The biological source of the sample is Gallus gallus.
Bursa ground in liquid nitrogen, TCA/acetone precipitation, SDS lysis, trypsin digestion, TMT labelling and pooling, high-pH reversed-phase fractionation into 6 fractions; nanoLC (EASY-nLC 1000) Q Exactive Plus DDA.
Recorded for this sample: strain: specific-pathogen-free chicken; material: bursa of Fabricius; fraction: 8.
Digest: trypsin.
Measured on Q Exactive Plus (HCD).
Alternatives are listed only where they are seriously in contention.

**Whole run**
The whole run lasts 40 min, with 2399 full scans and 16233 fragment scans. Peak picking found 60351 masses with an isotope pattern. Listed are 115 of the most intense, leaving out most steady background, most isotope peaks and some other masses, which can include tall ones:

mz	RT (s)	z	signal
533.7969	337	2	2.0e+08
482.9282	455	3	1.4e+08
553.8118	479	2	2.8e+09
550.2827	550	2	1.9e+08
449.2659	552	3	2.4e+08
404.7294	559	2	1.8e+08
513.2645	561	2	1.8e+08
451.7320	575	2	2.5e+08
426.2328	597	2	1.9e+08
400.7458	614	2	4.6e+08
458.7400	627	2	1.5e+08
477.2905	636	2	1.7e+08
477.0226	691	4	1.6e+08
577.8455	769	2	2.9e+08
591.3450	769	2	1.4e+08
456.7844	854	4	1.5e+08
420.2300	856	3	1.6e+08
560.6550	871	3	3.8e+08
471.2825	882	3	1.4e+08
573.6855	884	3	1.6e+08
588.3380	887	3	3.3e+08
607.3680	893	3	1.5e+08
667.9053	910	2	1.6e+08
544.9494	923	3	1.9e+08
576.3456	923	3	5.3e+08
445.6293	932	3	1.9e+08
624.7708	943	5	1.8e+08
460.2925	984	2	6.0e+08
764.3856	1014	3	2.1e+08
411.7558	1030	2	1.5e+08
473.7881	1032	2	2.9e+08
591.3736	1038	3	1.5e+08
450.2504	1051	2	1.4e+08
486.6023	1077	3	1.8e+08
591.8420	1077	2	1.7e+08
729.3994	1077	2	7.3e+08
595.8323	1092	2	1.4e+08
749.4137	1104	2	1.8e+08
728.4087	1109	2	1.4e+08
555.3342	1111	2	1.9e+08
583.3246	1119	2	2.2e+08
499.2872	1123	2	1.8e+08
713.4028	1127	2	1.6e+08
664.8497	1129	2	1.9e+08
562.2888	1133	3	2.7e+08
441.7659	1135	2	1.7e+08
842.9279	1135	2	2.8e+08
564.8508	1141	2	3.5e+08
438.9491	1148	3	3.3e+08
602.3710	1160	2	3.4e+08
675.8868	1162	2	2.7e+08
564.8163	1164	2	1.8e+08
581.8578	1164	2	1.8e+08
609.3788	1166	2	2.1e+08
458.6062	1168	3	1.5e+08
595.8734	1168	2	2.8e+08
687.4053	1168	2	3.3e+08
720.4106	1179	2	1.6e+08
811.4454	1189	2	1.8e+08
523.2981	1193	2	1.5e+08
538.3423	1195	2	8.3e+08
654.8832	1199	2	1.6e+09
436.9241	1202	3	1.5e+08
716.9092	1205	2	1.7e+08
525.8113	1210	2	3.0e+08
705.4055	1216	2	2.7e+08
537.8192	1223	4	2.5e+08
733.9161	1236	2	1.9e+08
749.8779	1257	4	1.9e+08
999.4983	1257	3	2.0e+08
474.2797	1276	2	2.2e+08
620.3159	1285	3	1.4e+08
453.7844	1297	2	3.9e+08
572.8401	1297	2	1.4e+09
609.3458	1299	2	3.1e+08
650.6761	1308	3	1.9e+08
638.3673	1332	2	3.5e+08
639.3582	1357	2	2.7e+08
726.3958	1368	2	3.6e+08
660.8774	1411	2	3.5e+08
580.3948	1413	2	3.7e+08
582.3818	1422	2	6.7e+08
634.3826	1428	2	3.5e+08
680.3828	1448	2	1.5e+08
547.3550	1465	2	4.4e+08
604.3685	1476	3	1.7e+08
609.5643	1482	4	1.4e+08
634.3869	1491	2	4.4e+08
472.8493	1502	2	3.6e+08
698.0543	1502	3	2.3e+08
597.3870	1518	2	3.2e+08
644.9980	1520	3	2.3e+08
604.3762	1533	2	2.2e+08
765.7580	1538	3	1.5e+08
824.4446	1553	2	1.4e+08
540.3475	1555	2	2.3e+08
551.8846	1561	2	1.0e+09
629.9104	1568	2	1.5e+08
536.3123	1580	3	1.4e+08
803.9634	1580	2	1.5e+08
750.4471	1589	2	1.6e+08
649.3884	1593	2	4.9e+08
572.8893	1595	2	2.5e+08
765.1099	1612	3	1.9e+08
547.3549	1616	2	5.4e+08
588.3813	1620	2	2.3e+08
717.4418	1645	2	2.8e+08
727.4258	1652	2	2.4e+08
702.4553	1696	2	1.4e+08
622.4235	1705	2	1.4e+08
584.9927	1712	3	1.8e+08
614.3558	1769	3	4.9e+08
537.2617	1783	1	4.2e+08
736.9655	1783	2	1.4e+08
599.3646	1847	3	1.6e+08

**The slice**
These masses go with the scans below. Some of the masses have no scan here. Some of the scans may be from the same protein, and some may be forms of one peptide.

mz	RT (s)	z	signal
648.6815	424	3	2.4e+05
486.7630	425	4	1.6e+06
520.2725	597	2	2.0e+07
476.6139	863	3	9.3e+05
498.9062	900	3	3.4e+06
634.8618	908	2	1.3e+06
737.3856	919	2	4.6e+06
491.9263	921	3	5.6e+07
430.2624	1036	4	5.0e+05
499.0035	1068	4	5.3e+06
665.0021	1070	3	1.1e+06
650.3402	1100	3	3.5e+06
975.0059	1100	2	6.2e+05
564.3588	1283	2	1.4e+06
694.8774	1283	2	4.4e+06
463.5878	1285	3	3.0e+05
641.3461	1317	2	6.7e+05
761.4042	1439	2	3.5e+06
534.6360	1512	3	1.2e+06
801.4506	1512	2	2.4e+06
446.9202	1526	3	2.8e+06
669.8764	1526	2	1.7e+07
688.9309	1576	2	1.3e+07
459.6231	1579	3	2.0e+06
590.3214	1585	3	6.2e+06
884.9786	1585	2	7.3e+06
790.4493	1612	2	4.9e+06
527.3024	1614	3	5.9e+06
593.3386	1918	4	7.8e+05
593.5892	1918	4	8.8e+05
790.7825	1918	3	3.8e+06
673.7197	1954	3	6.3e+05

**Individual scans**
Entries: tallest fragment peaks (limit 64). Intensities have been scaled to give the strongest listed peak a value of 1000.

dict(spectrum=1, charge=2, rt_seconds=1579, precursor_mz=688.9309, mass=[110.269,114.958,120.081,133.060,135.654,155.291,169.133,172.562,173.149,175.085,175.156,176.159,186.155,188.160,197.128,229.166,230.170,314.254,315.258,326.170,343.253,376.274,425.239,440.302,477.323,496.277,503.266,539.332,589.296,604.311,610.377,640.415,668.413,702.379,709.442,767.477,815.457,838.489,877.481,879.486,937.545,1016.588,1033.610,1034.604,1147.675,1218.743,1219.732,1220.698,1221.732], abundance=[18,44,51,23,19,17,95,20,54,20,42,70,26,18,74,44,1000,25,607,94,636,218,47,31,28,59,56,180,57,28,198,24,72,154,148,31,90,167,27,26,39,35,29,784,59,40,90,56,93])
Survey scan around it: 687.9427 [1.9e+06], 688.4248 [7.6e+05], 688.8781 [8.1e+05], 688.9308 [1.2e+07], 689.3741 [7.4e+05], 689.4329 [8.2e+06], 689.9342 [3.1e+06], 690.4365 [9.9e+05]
Interpreted peaks:
ion	m/z
whole tag	230.170
y7	1034.604
b1	343.253
a1	315.258
y1	376.274
y3	610.377
y2	539.332
y5	838.489
y4	709.442
int PV-CO	169.133
int PVE	326.170
int PV	197.128
b4	668.413
int PVEVA	496.277
int PVEV	425.239
y6	937.545
y7-H2O	1016.588
b5	767.477
b2	440.302
a4	640.415
Match: [+229.1629]-IPVEVAYK[+229.1629] (confidence 99%)
Source protein: Epiplakin 1 (LOC121109863, A0A8V0XU44)

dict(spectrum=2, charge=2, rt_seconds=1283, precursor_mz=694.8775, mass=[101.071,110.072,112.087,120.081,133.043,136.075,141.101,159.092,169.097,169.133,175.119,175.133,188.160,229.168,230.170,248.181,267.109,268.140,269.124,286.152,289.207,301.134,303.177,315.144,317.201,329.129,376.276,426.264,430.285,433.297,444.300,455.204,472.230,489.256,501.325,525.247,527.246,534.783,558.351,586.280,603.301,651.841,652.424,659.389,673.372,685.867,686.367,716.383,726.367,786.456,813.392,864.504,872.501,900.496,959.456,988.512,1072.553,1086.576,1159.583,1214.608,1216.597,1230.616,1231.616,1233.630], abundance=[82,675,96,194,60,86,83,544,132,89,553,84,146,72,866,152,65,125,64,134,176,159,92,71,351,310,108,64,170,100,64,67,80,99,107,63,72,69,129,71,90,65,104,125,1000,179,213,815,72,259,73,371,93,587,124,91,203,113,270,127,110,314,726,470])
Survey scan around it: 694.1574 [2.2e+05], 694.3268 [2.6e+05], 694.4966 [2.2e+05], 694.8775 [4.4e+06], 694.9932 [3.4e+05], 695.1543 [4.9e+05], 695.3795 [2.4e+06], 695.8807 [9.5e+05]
Interpreted peaks:
ion	m/z
b4	673.372
whole tag	230.170
y5	716.383
b6	900.496
y1	175.119
Imm-W	159.092
b1	317.201
b5	786.456
precursor-NH3^2	686.367
y8	1072.553
precursor-H2O^2	685.867
a1	289.207
b2	430.285
y2-NH3	286.152
b7	1086.576
y3	489.256
Imm-R-NH3	112.087
a6	872.501
y2	303.177
y4	603.301
Imm-Q	101.071
y3-NH3	472.230
y6-H2O	813.392
int WQ	315.144
Match: [+229.1629]-SIQDLNWQR (confidence 99%)
Source protein: Pre-mRNA-splicing factor SPF27 (BCAS2, A0A8V1A7U7)

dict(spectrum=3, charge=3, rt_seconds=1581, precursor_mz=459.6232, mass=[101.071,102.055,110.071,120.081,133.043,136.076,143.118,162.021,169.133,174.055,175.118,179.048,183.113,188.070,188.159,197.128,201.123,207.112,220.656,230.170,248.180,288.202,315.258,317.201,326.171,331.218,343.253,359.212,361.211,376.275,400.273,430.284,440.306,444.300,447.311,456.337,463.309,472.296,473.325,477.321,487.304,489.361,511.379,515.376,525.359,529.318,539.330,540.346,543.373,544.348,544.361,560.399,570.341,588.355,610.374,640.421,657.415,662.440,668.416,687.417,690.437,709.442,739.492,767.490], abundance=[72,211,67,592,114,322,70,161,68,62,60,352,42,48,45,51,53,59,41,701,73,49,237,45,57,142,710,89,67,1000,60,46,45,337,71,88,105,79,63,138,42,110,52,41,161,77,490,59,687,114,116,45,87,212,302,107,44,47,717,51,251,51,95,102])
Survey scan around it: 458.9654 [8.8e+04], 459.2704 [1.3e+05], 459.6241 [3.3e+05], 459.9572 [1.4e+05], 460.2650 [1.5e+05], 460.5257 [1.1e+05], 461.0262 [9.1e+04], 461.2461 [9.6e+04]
The same neutral mass as scan 1, in a different charge state and at about the same time. Recurring here: scan 1's b1, b2, b4, b5, y1, y3 and y4.
Interpreted peaks:
ion	m/z
y1	376.275
b4	668.416
b1	343.253
whole tag	230.170
Imm-Y	136.076
y3	610.374
a1	315.258
Imm-E	102.055
a4	640.421
b5	767.490
a5	739.492
int PVE	326.171
a3	511.379
y4	709.442
b2	440.306
Match: [+229.1629]-IPVEVAYK[+229.1629] (confidence 99%)
Source protein: Epiplakin 1 (LOC121109863, A0A8V0XU44)

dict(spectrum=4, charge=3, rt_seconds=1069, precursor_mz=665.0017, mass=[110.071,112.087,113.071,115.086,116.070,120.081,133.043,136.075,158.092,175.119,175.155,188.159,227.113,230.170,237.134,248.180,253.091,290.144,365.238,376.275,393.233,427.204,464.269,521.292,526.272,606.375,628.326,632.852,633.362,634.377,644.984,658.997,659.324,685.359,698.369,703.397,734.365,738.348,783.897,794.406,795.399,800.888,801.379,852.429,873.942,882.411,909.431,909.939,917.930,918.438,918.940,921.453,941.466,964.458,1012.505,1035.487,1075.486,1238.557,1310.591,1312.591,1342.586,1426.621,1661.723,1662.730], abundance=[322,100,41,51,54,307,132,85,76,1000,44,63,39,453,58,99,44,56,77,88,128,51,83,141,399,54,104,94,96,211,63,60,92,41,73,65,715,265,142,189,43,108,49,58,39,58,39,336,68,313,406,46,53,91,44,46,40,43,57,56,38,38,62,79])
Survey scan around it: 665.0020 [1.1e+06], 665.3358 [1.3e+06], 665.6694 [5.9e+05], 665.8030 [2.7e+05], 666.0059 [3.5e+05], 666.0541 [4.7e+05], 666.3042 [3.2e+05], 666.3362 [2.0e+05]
Interpreted peaks:
ion	m/z
y1	175.119
b11^2	734.365
whole tag	230.170
y4	526.272
b14^2	909.939
Imm-H	110.071
Imm-F	120.081
y6	738.348
b4	634.377
b5	794.406
b12^2	783.897
b3	521.292
Imm-C(cam)	133.043
b1	393.233
y14^2	800.888
b9^2	628.326
Imm-R-NH3	112.087
precursor-NH3^3	659.324
y8-NH3	964.458
Imm-Y	136.075
b2	464.269
a1	365.238
y1-NH3	158.092
precursor-H2O^3	658.997
int VH	237.134
b13^2	852.429
y2	290.144
b6	941.466
y3	427.204
y9-NH3	1035.487
int HD	253.091
b7	1012.505
y11-NH3	1342.586
Match: [+229.1629]-YAGLC[+57.0215]FASRPDVHDR (confidence 99%)
Source protein: DNA polymerase (POLD1, A0A8V0X331)

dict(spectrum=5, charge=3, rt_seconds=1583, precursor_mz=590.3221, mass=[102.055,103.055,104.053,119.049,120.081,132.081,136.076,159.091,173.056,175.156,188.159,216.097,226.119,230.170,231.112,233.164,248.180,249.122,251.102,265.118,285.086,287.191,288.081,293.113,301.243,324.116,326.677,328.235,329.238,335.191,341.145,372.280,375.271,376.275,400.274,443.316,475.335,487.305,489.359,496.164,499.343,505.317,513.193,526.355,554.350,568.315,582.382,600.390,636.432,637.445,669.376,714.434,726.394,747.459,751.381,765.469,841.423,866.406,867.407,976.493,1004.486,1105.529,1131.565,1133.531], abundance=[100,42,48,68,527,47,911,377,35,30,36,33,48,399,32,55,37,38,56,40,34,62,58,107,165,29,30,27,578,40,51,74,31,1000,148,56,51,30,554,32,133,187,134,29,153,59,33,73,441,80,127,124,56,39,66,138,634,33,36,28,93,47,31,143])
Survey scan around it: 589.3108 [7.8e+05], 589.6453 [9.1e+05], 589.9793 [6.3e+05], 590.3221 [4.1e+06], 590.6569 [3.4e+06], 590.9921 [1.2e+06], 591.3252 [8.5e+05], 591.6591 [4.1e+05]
Interpreted peaks:
ion	m/z
y1	376.275
Imm-Y	136.076
b6	841.423
b1	329.238
y2	489.359
Imm-F	120.081
y3	636.432
whole tag	230.170
a1	301.243
b3	554.350
b8	1133.531
y4	765.469
int PQDGD	513.193
b4	669.376
int YE	293.113
Imm-E	102.055
b7	1004.486
int DGD	288.081
b5	726.394
int PQD	341.145
int PQ	226.119
a8	1105.529
int YE-CO	265.118
y4-H2O	747.459
int DG	173.056
a3	526.355
a7	976.493
Match: [+229.1629]-VPQDGDYEFLK[+229.1629] (confidence 99%)
Source protein: Serine/threonine-protein kinase 4 (STK4, Q5ZJK4)

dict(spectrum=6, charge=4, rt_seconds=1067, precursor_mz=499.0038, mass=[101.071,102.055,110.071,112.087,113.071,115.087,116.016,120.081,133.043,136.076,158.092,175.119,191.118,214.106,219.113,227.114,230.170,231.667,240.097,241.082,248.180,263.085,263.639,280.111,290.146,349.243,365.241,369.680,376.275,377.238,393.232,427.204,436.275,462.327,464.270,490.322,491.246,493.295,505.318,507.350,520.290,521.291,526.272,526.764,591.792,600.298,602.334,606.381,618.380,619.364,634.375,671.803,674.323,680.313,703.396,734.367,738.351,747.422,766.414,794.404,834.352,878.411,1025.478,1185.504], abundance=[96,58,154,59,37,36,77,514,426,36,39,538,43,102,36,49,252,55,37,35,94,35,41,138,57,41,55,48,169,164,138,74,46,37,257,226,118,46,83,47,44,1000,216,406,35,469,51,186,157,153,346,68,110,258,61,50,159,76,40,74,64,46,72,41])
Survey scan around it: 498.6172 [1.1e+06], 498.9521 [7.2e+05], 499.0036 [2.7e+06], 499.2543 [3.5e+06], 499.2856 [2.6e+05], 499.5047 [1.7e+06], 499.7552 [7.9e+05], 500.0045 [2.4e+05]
Same neutral mass as scan 4, in a different charge state and at about the same time. Recurring here: that scan's b4, b5, b11^2, y1, y2, y3, y4 and y6.
Interpreted peaks:
ion	m/z
b3	521.291
y1	175.119
Imm-F	120.081
y10^2	600.298
Imm-C(cam)	133.043
y9^2	526.764
b4	634.375
y11^2	680.313
b2	464.270
whole tag	230.170
y4	526.272
a4	606.381
y6	738.351
Imm-H	110.071
b1	393.232
y8^2	491.246
y3^2	214.106
y3	427.204
b5	794.404
y11-NH3^2	671.803
Imm-R-NH3	112.087
y2	290.146
a1	365.241
b11^2	734.367
y6^2	369.680
a3	493.295
a2	436.275
int FA-CO	191.118
y4^2	263.639
a5	766.414
y1-NH3	158.092
int FA	219.113
Imm-Y	136.076
Match: [+229.1629]-YAGLC[+57.0215]FASRPDVHDR (confidence 99%)
Source protein: DNA polymerase (POLD1, A0A8V0X331)

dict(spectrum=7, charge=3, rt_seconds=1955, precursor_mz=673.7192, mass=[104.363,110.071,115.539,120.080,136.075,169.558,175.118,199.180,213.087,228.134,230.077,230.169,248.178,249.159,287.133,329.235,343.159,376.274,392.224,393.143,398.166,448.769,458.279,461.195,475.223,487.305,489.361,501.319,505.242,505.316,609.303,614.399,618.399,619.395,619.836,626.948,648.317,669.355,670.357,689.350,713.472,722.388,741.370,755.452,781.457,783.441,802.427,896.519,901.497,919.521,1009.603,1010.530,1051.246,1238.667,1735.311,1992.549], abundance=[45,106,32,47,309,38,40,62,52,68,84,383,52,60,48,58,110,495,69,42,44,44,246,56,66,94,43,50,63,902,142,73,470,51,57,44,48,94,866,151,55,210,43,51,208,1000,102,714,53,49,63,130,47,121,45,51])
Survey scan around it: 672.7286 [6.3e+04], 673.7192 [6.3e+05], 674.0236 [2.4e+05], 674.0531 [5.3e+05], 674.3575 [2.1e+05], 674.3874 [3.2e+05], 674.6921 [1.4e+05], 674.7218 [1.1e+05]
Interpreted peaks:
ion	m/z
b5	783.441
y2	505.316
b4	670.357
b6	896.519
y1	376.274
y3	618.399
whole tag	230.169
Imm-Y	136.075
b2	458.279
y4	781.457
y6	1010.530
b9	1238.667
int LND	343.159
y2-H2O	487.305
int ND	230.077
int LN	228.134
b7	1009.603
b1	329.235
int PD	213.087
Match: [+229.1629]-VEPDILLNDYIEK[+229.1629] (confidence 99%)
Source protein: CCM2 scaffolding protein (CCM2, A0A8V1AA01)

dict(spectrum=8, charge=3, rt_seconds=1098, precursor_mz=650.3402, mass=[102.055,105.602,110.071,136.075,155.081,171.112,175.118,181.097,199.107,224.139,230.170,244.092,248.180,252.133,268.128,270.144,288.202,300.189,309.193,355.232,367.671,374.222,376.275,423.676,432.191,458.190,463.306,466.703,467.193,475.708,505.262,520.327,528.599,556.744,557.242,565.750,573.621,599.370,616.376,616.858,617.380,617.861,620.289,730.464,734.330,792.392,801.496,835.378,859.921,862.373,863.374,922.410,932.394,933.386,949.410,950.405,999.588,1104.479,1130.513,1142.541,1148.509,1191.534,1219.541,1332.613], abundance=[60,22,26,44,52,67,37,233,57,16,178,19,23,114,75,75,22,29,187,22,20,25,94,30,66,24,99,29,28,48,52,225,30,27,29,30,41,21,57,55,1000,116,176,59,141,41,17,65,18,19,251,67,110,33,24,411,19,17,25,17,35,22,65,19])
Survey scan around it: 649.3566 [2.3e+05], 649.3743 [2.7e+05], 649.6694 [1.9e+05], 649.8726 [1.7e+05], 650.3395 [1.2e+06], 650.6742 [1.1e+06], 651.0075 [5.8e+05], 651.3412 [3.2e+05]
Interpreted peaks:
ion	m/z
y4	617.380
b7	950.405
b6	863.374
int PT-H2O	181.097
y3	520.327
y4^2	309.193
whole tag	230.170
b4	620.289
b5	734.330
int PTA-H2O	252.133
b7-H2O	932.394
y2	463.306
y1	376.275
int PTA	270.144
a7	922.410
int PT-CO	171.112
a6	835.378
b10	1219.541
Imm-E	102.055
y5	730.464
int PT	199.107
b3	505.262
int PG	155.081
b9	1148.509
b7-NH3	933.386
y4-H2O^2	300.189
b2	374.222
y4-H2O	599.370
int NE	244.092
y6	801.496
Match: [+229.1629]-GSMDNESPTALPGSK[+229.1629] (confidence 99%)
Source protein: Rho GTPase-activating protein 24 (ARHGAP24, A0A8V0XM50)

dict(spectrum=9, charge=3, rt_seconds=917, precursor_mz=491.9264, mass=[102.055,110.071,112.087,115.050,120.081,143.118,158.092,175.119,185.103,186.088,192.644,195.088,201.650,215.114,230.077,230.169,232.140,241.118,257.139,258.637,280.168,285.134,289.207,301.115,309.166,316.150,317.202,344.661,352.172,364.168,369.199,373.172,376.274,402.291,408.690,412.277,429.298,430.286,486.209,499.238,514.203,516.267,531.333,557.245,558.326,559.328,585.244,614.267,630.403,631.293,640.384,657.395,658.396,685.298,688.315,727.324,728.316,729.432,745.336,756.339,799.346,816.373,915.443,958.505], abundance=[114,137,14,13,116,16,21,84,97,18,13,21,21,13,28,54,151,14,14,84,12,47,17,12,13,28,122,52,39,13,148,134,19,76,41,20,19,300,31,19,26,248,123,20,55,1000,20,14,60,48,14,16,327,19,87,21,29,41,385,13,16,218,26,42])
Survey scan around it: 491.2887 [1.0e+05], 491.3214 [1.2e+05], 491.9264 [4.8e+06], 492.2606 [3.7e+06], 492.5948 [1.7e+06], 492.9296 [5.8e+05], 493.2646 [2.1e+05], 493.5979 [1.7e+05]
Interpreted peaks:
ion	m/z
b3	559.328
y7	745.336
b4	658.396
b2	430.286
y4	516.267
y8	816.373
y2	232.140
y3	369.199
Imm-H	110.071
y7^2	373.172
a3	531.333
b1	317.202
Imm-F	120.081
Imm-E	102.055
y3^2	185.103
y6	688.315
y1	175.119
y4^2	258.637
a2	402.291
a4	630.403
whole tag	230.169
y6^2	344.661
y5	631.293
int FH	285.134
b8	958.505
b5	729.432
y8^2	408.690
y3-NH3	352.172
y7-NH3	728.316
int GGD	230.077
y5^2	316.150
y9	915.443
y7-H2O	727.324
y1-NH3	158.092
int HG	195.088
b2-H2O	412.277
y4-NH3	499.238
int AGG	186.088
a1	289.207
y8-NH3	799.346
Imm-R-NH3	112.087
int FH-CO	257.139
y5-NH3	614.267
b4-H2O	640.384
y2-NH3	215.114
y7-H2O^2	364.168
int GG	115.050
int AGGD	301.115
Match: [+229.1629]-SIEVAGGDFHGR (confidence 99%)
Source protein: Epiplakin 1 (LOC121109863, A0A8V0XU44)

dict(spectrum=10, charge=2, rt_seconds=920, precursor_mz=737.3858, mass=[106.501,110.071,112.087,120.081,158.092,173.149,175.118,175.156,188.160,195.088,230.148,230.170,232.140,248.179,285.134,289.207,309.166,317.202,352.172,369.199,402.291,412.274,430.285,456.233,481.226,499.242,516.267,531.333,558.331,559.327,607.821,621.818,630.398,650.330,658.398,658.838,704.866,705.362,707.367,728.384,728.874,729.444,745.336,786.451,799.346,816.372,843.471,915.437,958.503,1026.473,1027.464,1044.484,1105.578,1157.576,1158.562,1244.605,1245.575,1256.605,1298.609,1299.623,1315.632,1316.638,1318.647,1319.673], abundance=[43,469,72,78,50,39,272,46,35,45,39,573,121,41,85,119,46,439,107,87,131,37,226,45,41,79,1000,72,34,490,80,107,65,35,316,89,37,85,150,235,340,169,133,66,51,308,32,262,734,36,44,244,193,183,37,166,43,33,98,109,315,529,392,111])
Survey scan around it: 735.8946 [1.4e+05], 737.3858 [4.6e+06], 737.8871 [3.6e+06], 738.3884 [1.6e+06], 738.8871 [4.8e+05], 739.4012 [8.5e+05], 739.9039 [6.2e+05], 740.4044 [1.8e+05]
Same neutral mass as scan 9, in a different charge state and at about the same time. The peaks in common include scan 9's b8, y1, y2, y3, y4, y7, y8 and y9.
Interpreted peaks:
ion	m/z
y4	516.267
b8	958.503
whole tag	230.170
b3	559.327
Imm-H	110.071
b1	317.202
precursor-NH3^2	728.874
b4	658.398
y8	816.372
y1	175.118
y9	915.437
y10	1044.484
precursor-H2O^2	728.384
b2	430.285
b9	1105.578
y11	1157.576
y7	745.336
a2	402.291
y2	232.140
a1	289.207
y3-NH3	352.172
b10^2	621.818
y3	369.199
int FH	285.134
y4-NH3	499.242
Imm-F	120.081
Imm-R-NH3	112.087
a3	531.333
b6	786.451
a4	630.398
y8-NH3	799.346
y1-NH3	158.092
int HG	195.088
y10-NH3	1027.464
b2-H2O	412.274
y10-H2O	1026.473
b11^2	650.330
b7	843.471
Match: [+229.1629]-SIEVAGGDFHGR (confidence 99%)
Source protein: Epiplakin 1 (LOC121109863, A0A8V0XU44)

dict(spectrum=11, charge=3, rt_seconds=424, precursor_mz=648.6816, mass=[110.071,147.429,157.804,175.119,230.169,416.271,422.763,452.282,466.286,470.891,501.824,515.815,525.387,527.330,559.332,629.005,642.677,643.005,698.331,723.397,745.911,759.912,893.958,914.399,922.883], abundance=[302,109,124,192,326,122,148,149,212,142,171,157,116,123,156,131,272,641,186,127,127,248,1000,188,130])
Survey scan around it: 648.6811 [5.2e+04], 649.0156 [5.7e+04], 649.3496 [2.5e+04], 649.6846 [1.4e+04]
Interpreted peaks:
ion	m/z
precursor-NH3^3	643.005
whole tag	230.169
Imm-H	110.071
precursor-H2O^3	642.677
b10^2	759.912
b4^2	466.286
y1	175.119
y8	914.399
y6	698.331
b5^2	515.815
b6^2	559.332
b3^2	422.763
Match: [+229.1629]-QK[+229.1629]ESVSESGQHNR (confidence 90%)
Source protein: Rho GTPase-activating protein 24 (ARHGAP24, A0A8V0XM50)

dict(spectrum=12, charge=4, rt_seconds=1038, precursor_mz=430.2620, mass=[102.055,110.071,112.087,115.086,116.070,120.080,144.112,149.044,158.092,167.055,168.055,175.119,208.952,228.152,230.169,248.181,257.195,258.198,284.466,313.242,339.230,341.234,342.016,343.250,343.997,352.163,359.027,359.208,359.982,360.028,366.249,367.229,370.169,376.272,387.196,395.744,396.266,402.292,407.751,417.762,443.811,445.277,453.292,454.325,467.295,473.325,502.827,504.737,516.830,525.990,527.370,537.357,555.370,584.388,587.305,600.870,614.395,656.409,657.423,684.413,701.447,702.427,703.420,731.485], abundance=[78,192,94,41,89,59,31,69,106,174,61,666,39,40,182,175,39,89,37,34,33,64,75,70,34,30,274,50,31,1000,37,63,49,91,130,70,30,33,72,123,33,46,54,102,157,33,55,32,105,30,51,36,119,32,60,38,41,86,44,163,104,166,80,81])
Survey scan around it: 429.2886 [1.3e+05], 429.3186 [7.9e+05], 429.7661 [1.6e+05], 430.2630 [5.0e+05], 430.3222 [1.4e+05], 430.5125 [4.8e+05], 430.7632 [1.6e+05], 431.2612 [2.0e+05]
Interpreted peaks:
ion	m/z
y1	175.119
Imm-H	110.071
whole tag	230.169
b6^2	467.295
y3	387.196
b5^2	417.762
y1-NH3	158.092
b7^2	516.830
Imm-R-NH3	112.087
y5	587.305
y3-NH3	370.169
b10-H2O^2	657.423
b9-H2O^2	600.870
Match: [+229.1629]-RPLHTVVVSLPDR (confidence 75%)
Source protein: CCM2 scaffolding protein (CCM2, A0A8V1AA01), if the peptide is right

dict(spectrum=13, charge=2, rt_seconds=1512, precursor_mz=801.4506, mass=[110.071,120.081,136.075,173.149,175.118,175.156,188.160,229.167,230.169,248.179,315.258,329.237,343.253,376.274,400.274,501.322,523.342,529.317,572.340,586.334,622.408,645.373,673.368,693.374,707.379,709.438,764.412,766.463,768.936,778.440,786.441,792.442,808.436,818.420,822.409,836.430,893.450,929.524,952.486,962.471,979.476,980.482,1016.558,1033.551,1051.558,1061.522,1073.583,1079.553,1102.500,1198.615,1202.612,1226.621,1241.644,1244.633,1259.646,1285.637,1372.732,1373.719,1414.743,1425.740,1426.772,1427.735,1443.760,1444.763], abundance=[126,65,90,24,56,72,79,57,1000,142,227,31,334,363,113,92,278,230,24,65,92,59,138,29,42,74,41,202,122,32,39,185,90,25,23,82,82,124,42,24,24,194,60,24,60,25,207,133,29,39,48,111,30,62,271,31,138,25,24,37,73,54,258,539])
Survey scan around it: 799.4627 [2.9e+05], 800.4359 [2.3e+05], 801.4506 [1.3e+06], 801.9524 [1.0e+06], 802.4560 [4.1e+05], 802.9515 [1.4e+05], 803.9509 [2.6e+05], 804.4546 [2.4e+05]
Interpreted peaks:
ion	m/z
whole tag	230.169
y1	376.274
b1	343.253
y2	523.342
y10	1259.646
b3	529.317
a1	315.258
y8	1073.583
y5	766.463
b8	980.482
precursor-H2O^2	792.442
b5	673.368
b9	1079.553
y6	929.524
b2	400.274
b10	1226.621
y3	622.408
a3	501.322
a6	808.436
Imm-Y	136.075
b7	893.450
b6	836.430
y4	709.438
b4	586.334
Imm-F	120.081
a9	1051.558
y7	1016.558
a5	645.373
y9	1202.612
a8	952.486
b6-H2O	818.420
b8-H2O	962.471
Match: [+229.1629]-LGEGSYGSVFK[+229.1629] (confidence 99%)
Source protein: Serine/threonine-protein kinase 4 (STK4, Q5ZJK4)

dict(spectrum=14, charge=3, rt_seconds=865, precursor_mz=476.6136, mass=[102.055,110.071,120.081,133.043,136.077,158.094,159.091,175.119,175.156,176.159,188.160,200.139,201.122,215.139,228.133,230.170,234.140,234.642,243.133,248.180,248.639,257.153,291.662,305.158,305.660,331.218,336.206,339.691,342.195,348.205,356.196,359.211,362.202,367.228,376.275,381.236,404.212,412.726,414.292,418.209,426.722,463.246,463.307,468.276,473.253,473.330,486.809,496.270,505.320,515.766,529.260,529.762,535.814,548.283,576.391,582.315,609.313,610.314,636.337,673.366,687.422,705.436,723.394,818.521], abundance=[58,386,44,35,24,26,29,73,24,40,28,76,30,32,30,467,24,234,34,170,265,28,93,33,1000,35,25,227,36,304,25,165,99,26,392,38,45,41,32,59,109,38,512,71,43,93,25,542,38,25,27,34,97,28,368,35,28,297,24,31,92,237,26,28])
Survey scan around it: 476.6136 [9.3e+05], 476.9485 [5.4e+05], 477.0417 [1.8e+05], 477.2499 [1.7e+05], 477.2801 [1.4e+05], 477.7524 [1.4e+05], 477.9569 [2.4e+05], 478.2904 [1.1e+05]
Interpreted peaks:
ion	m/z
b3^2	305.660
b2	496.270
y2	463.307
whole tag	230.170
y1	376.275
Imm-H	110.071
y3	576.391
b3	610.314
b2^2	248.639
y4	705.436
b1	359.211
b5^2	426.722
b4^2	362.202
y4-H2O	687.422
int NI-CO	200.139
a2	468.276
b5-NH3^2	418.209
Imm-E	102.055
a1	331.218
a3	582.315
int IE	243.133
int IE-CO	215.139
int LS	201.122
int NI	228.133
y5	818.521
b4	723.394
Match: [+229.1629]-EHNIELSK[+229.1629] (confidence 99%)
Source protein: [heparan sulfate]-glucosamine N-sulfotransferase (NDST2, E1BYQ4)

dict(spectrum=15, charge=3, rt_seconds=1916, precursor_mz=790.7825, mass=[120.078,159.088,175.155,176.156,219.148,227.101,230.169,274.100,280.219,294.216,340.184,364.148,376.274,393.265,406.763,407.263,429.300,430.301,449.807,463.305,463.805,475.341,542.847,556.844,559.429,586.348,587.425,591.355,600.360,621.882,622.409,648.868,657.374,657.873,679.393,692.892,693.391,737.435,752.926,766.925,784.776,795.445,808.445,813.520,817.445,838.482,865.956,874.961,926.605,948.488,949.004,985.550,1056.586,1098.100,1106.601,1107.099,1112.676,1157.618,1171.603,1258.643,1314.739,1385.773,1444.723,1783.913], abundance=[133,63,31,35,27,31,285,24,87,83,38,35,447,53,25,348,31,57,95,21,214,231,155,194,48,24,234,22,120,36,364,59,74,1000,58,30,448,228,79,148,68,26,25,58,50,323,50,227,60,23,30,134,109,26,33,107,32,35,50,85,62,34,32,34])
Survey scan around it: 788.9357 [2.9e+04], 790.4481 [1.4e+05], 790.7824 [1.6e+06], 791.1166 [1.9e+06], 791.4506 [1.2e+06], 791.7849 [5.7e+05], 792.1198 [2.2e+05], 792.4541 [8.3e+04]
Interpreted peaks:
ion	m/z
b7^2	657.873
b8^2	693.391
y1	376.274
y3	622.409
b3^2	407.263
y5	838.482
whole tag	230.169
b1	587.425
y2	475.341
y4	737.435
b11^2	874.961
b4^2	463.805
b5^2	556.844
b9^2	766.925
y6	985.550
Imm-F	120.078
b6^2	600.360
y7	1056.586
y9	1258.643
b1^2	294.216
precursor-H2O^3	784.776
Imm-W	159.088
b7	1314.739
b4	926.605
b7-H2O^2	648.868
b3	813.520
b10^2	817.445
b11-H2O^2	865.956
y8	1171.603
a1	559.429
int PEL	340.184
int FTD	364.148
b8	1385.773
y13	1783.913
b5	1112.676
y10	1444.723
int PE	227.101
b10-H2O^2	808.445
int SDA	274.100
b12^2	948.488
b6-H2O^2	591.355
Match: [+229.1629]-K[+229.1629]PELWSDAFTDFVK[+229.1629] (confidence 99%)
Source protein: Serine/threonine-protein kinase 4 (STK4, Q5ZJK4)

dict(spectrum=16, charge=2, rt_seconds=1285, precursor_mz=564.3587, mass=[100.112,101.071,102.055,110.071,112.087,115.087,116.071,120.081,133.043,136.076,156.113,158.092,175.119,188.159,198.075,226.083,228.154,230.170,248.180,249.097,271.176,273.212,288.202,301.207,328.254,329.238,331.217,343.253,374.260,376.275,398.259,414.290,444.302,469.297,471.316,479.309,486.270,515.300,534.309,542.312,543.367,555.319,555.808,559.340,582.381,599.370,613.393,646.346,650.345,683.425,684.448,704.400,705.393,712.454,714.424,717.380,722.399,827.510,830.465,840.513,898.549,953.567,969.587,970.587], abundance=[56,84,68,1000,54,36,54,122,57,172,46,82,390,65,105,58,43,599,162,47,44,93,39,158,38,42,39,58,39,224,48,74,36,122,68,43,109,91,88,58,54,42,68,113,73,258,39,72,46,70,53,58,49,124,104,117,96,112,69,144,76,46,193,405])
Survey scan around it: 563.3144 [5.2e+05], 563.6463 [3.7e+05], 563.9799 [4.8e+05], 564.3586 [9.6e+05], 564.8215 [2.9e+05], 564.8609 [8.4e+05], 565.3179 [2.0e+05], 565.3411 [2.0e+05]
Interpreted peaks:
ion	m/z
whole tag	230.170
y1	175.119
b4	599.370
b1	301.207
b6	840.513
b5	712.454
y7	827.510
y6	714.424
a1	273.212
Imm-Q	101.071
y1-NH3	158.092
b2	414.290
b3	471.316
Imm-R-NH3	112.087
y2-NH3	271.176
y2	288.202
Match: [+229.1629]-AIGQLQLR (confidence 99%)
Source protein: Ring finger protein 128 (RNF128, A0A8V0YGH2)

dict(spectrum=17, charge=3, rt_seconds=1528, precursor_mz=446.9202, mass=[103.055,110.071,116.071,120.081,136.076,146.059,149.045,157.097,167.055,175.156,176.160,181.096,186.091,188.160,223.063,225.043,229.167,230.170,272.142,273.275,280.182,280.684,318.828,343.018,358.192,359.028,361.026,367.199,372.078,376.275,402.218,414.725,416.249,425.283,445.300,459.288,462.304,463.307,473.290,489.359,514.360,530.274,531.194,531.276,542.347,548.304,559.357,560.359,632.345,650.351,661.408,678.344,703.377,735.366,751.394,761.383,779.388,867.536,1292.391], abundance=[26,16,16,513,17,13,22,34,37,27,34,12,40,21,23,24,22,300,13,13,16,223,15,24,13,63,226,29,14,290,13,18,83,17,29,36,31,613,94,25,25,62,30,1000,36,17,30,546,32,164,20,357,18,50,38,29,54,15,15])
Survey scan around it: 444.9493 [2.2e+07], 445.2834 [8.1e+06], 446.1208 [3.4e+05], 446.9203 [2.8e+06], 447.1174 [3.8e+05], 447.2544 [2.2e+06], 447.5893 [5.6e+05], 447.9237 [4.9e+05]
Interpreted peaks:
ion	m/z
b2	531.276
y2	463.307
y3	560.359
Imm-F	120.081
b3	678.344
whole tag	230.170
y1	376.275
y3^2	280.684
a3	650.351
b1	416.249
b4	779.388
a4	751.394
y3-H2O	542.347
b4-H2O	761.383
y2-H2O	445.300
y4	661.408
Match: [+229.1629]-WDFTPSK[+229.1629] (confidence 99%)
Source protein: V-type proton ATPase catalytic subunit A (ATP6V1A, Q90647)

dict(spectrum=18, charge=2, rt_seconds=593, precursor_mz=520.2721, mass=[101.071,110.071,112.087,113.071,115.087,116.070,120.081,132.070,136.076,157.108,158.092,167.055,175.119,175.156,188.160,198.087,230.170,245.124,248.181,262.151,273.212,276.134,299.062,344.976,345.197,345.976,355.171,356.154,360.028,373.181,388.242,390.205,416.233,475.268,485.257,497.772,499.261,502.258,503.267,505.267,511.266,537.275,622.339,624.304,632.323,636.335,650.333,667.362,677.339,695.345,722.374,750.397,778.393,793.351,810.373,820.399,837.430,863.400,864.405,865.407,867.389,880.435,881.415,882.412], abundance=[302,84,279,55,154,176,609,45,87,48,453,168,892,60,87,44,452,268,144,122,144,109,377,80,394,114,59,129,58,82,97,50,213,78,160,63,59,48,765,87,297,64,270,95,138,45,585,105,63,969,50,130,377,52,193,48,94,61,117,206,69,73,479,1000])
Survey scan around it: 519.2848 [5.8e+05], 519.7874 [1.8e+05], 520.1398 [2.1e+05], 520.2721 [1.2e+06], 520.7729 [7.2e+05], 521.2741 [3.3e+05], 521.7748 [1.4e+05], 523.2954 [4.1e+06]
Interpreted peaks:
ion	m/z
y6	695.345
y1	175.119
b3	503.267
Imm-F	120.081
b4	650.333
y1-NH3	158.092
whole tag	230.170
b1	345.197
b5	778.393
Imm-Q	101.071
precursor-H2O^2	511.266
Imm-R-NH3	112.087
a4	622.339
y2-NH3	245.124
b2	416.233
b3-H2O	485.257
b4-H2O	632.323
a5	750.397
y2	262.151
int FQ	276.134
a2	388.242
y5	624.304
y3-NH3	373.181
a3	475.268
y4	537.275
y6-H2O	677.339
y3	390.205
y1-H2O	157.108
Match: [+229.1629]-DASFQSR (confidence 99%)
Source protein: DNA polymerase (POLD1, A0A8V0X331)

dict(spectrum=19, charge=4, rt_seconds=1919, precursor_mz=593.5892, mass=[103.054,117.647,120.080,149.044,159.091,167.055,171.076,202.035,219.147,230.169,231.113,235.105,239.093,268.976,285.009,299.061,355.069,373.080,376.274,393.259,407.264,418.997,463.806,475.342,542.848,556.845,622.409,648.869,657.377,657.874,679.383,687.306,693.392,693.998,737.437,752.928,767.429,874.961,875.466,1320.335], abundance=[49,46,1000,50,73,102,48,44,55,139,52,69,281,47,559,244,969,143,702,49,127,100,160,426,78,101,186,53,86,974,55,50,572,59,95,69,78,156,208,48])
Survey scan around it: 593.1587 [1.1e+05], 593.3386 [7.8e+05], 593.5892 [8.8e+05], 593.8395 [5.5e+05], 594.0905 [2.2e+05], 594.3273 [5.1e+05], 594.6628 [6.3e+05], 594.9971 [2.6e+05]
Interpreted peaks:
ion	m/z
Imm-F	120.080
b7^2	657.874
y1	376.274
b8^2	693.392
y2	475.342
b11^2 isotope	875.466
y3	622.409
b4^2	463.806
b11^2	874.961
whole tag	230.169
b3^2	407.264
b5^2	556.845
y4	737.437
Imm-W	159.091
b7-H2O^2	648.869
Match: [+229.1629]-K[+229.1629]PELWSDAFTDFVK[+229.1629] with an M+1 precursor (confidence 99%)
Source protein: Serine/threonine-protein kinase 4 (STK4, Q5ZJK4)

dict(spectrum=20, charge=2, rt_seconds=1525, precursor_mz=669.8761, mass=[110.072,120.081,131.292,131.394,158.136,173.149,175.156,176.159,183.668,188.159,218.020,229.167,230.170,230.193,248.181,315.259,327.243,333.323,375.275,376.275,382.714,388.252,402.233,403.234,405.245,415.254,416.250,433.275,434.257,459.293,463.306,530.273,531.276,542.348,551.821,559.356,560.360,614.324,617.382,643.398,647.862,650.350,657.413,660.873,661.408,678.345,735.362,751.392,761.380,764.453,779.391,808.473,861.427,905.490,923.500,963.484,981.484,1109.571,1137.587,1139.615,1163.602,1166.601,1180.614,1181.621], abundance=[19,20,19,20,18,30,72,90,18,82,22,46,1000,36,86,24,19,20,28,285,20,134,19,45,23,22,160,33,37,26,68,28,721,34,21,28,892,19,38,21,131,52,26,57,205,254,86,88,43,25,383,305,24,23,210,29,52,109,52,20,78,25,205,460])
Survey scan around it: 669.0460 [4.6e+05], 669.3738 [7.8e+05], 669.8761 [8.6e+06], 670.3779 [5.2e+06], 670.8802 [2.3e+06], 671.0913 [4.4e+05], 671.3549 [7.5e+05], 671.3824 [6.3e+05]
The same neutral mass as scan 17, at another charge and at about the same time. Recurring here: that scan's b1, b2, b3, b4, y1, y2, y3 and y4.
Interpreted peaks:
ion	m/z
whole tag	230.170
y3	560.360
b2	531.276
b4	779.391
y5	808.473
y1	376.275
b3	678.345
y6	923.500
y4	661.408
b1	416.250
a1	388.252
a4	751.392
y2	463.306
precursor-H2O^2	660.873
a3	650.350
b4-H2O	761.380
y3-H2O	542.348
b6	963.484
y6-H2O	905.490
y4-H2O	643.398
Imm-F	120.081
Match: [+229.1629]-WDFTPSK[+229.1629] (confidence 99%)
Source protein: V-type proton ATPase catalytic subunit A (ATP6V1A, Q90647)

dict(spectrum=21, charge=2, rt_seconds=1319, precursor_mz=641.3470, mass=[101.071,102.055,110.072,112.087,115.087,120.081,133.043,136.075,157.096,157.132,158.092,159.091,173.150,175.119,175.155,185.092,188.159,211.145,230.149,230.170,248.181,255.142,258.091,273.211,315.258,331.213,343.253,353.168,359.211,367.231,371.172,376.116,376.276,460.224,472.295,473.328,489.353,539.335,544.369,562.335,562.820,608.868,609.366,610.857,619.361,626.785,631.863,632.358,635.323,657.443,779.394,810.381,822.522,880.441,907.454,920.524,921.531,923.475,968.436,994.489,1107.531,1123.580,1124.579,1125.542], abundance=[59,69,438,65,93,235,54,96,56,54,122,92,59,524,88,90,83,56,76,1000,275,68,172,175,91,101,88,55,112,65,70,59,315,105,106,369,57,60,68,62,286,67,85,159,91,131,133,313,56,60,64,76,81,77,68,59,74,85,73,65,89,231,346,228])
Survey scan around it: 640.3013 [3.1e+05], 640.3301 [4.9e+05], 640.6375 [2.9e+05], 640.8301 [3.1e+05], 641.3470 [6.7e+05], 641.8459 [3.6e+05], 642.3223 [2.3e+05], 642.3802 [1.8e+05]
Interpreted peaks:
ion	m/z
whole tag	230.170
y1	175.119
Imm-F	120.081
y1-NH3	158.092
b1	359.211
b2	472.295
a1	331.213
b3	619.361
y7	923.475
y6	810.381
Imm-E	102.055
b5	907.454
Imm-R-NH3	112.087
b6	994.489
b4	779.394
Imm-Q	101.071
Imm-C(cam)	133.043
Match: [+229.1629]-ELFC[+57.0215]QSLR (confidence 90%)
Source protein: Acyl-CoA synthetase family member 3 (ACSF3, A0A8V0XQL7)

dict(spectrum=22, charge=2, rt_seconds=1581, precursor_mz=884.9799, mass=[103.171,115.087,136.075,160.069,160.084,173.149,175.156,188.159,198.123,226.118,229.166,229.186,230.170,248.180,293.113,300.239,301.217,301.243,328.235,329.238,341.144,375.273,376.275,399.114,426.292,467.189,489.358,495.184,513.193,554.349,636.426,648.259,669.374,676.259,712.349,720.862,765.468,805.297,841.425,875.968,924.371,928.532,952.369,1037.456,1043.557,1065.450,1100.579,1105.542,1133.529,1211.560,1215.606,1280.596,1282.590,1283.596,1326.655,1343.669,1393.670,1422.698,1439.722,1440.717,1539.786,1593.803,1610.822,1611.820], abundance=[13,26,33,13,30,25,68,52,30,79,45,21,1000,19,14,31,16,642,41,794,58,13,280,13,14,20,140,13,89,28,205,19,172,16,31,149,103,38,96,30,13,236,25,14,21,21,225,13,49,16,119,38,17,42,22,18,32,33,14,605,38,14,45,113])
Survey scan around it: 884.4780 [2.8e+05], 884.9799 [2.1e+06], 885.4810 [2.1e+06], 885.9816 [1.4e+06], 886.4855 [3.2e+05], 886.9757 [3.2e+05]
The same neutral mass as scan 5, in a different charge state and at about the same time. The peaks in common include that scan's b3, b4, b6, b8, y1, y2, y3 and y4.
Interpreted peaks:
ion	m/z
whole tag	230.170
b1	329.238
a1	301.243
y10	1440.717
y1	376.275
y5	928.532
y7	1100.579
y3	636.426
b4	669.374
y10^2	720.862
y2	489.358
y8	1215.606
y4	765.468
b6	841.425
int PQDGD	513.193
int PQ	226.118
int PQD	341.144
b8	1133.529
b9	1280.596
y10-H2O	1422.698
Imm-Y	136.075
b10	1393.670
y10-NH3^2	712.349
int PQ-CO	198.123
precursor-H2O^2	875.968
b3	554.349
y6	1043.557
y9	1343.669
int PQDGDY	676.259
b2	426.292
int YE	293.113
Match: [+229.1629]-VPQDGDYEFLK[+229.1629] (confidence 99%)
Source protein: Serine/threonine-protein kinase 4 (STK4, Q5ZJK4)

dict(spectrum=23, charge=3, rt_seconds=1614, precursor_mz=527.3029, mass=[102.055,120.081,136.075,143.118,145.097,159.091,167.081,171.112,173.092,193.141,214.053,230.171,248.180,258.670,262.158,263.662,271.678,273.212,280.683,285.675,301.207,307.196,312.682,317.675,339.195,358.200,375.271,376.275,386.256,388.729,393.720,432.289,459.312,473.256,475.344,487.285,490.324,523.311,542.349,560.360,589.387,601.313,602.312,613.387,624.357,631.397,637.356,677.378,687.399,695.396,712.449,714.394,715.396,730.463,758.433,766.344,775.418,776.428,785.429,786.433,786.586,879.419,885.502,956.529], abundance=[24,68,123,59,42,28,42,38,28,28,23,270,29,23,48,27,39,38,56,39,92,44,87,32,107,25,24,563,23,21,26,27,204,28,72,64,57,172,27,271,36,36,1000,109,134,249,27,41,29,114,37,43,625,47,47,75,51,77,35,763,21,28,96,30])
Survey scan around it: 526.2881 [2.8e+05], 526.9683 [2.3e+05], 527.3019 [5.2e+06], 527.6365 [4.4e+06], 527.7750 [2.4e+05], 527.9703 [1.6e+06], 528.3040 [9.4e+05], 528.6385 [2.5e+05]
Interpreted peaks:
ion	m/z
b3	602.312
b5	786.433
b4	715.396
y1	376.275
y3-CH4SO	560.360
whole tag	230.171
y4-CH4SO	631.397
y2-CH4SO	459.312
y2	523.311
y3	624.357
y4	695.396
y4-H2O^2	339.195
b6	885.502
b1	301.207
y3^2	312.682
b2	487.285
int AV-CO	143.118
y3-CH4SO^2	280.683
y2^2	262.158
y5-CH4SO	730.463
int AT-CO	145.097
y4-H2O	677.378
int AV	171.112
a1	273.212
b7	956.529
a4	687.399
Imm-W	159.091
int AT	173.092
y5-H2O^2	388.729
Match: [+229.1629]-AWDIAVATM[+15.9949]K[+229.1629] (confidence 99%)
Source protein: peptidylprolyl isomerase (FKBP4, A0A3Q2U9P1)

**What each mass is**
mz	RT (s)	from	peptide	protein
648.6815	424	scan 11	[+229.1629]-QK[+229.1629]ESVSESGQHNR	ARHGAP24
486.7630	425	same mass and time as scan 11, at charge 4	[+229.1629]-QK[+229.1629]ESVSESGQHNR	ARHGAP24
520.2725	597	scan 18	[+229.1629]-DASFQSR	POLD1
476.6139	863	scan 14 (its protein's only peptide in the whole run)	[+229.1629]-EHNIELSK[+229.1629]	NDST2 (rests on one peptide)
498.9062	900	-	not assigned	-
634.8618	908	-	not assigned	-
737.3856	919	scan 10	[+229.1629]-SIEVAGGDFHGR	Epiplakin 1 (A0A8V0XU44)
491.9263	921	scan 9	[+229.1629]-SIEVAGGDFHGR	Epiplakin 1 (A0A8V0XU44)
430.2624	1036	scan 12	[+229.1629]-RPLHTVVVSLPDR (uncertain)	CCM2, if the peptide is right
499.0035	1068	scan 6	[+229.1629]-YAGLC[+57.0215]FASRPDVHDR	POLD1
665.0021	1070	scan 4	[+229.1629]-YAGLC[+57.0215]FASRPDVHDR	POLD1
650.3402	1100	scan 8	[+229.1629]-GSMDNESPTALPGSK[+229.1629]	ARHGAP24
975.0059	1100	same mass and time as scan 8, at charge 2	[+229.1629]-GSMDNESPTALPGSK[+229.1629]	ARHGAP24
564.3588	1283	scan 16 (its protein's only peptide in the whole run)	[+229.1629]-AIGQLQLR	RNF128 (rests on one peptide)
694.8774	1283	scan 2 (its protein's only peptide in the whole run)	[+229.1629]-SIQDLNWQR	BCAS2 (rests on one peptide)
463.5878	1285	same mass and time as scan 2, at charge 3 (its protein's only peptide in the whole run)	[+229.1629]-SIQDLNWQR	BCAS2 (rests on one peptide)
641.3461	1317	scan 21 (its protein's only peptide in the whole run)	[+229.1629]-ELFC[+57.0215]QSLR	ACSF3 (rests on one peptide)
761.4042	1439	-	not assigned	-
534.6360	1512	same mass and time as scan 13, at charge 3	[+229.1629]-LGEGSYGSVFK[+229.1629]	STK4
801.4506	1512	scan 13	[+229.1629]-LGEGSYGSVFK[+229.1629]	STK4
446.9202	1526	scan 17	[+229.1629]-WDFTPSK[+229.1629]	ATP6V1A
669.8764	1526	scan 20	[+229.1629]-WDFTPSK[+229.1629]	ATP6V1A
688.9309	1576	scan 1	[+229.1629]-IPVEVAYK[+229.1629]	Epiplakin 1 (A0A8V0XU44)
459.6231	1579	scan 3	[+229.1629]-IPVEVAYK[+229.1629]	Epiplakin 1 (A0A8V0XU44)
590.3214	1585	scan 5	[+229.1629]-VPQDGDYEFLK[+229.1629]	STK4
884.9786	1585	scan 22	[+229.1629]-VPQDGDYEFLK[+229.1629]	STK4
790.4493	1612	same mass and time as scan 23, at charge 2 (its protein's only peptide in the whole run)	[+229.1629]-AWDIAVATM[+15.9949]K[+229.1629]	FKBP4 (rests on one peptide)
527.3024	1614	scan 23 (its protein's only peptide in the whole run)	[+229.1629]-AWDIAVATM[+15.9949]K[+229.1629]	FKBP4 (rests on one peptide)
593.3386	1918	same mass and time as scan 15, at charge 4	[+229.1629]-K[+229.1629]PELWSDAFTDFVK[+229.1629]	STK4
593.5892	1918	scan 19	[+229.1629]-K[+229.1629]PELWSDAFTDFVK[+229.1629] with an M+1 precursor	STK4
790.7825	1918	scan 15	[+229.1629]-K[+229.1629]PELWSDAFTDFVK[+229.1629]	STK4
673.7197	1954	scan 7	[+229.1629]-VEPDILLNDYIEK[+229.1629]	CCM2

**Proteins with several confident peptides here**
- Scans 1, 3, 9 and 10: 2 peptides of Epiplakin 1 (LOC121109863, A0A8V0XU44). These scans cover residues 782-789 and 2608-2619 of its 3373 residues.
- Scans 4, 6 and 18: 2 peptides of DNA polymerase (POLD1, A0A8V0X331). These scans cover residues 39-45 and 399-413 of its 519 residues.
- Scans 5, 13, 15, 19 and 22: 3 peptides of Serine/threonine-protein kinase 4 (STK4, Q5ZJK4). These scans cover residues 35-45, 245-258 and 426-436 of its 486 residues.
- Scans 8 and 11: 2 peptides of Rho GTPase-activating protein 24 (ARHGAP24, A0A8V0XM50). These scans cover residues 474-488 and 604-616 of its 836 residues.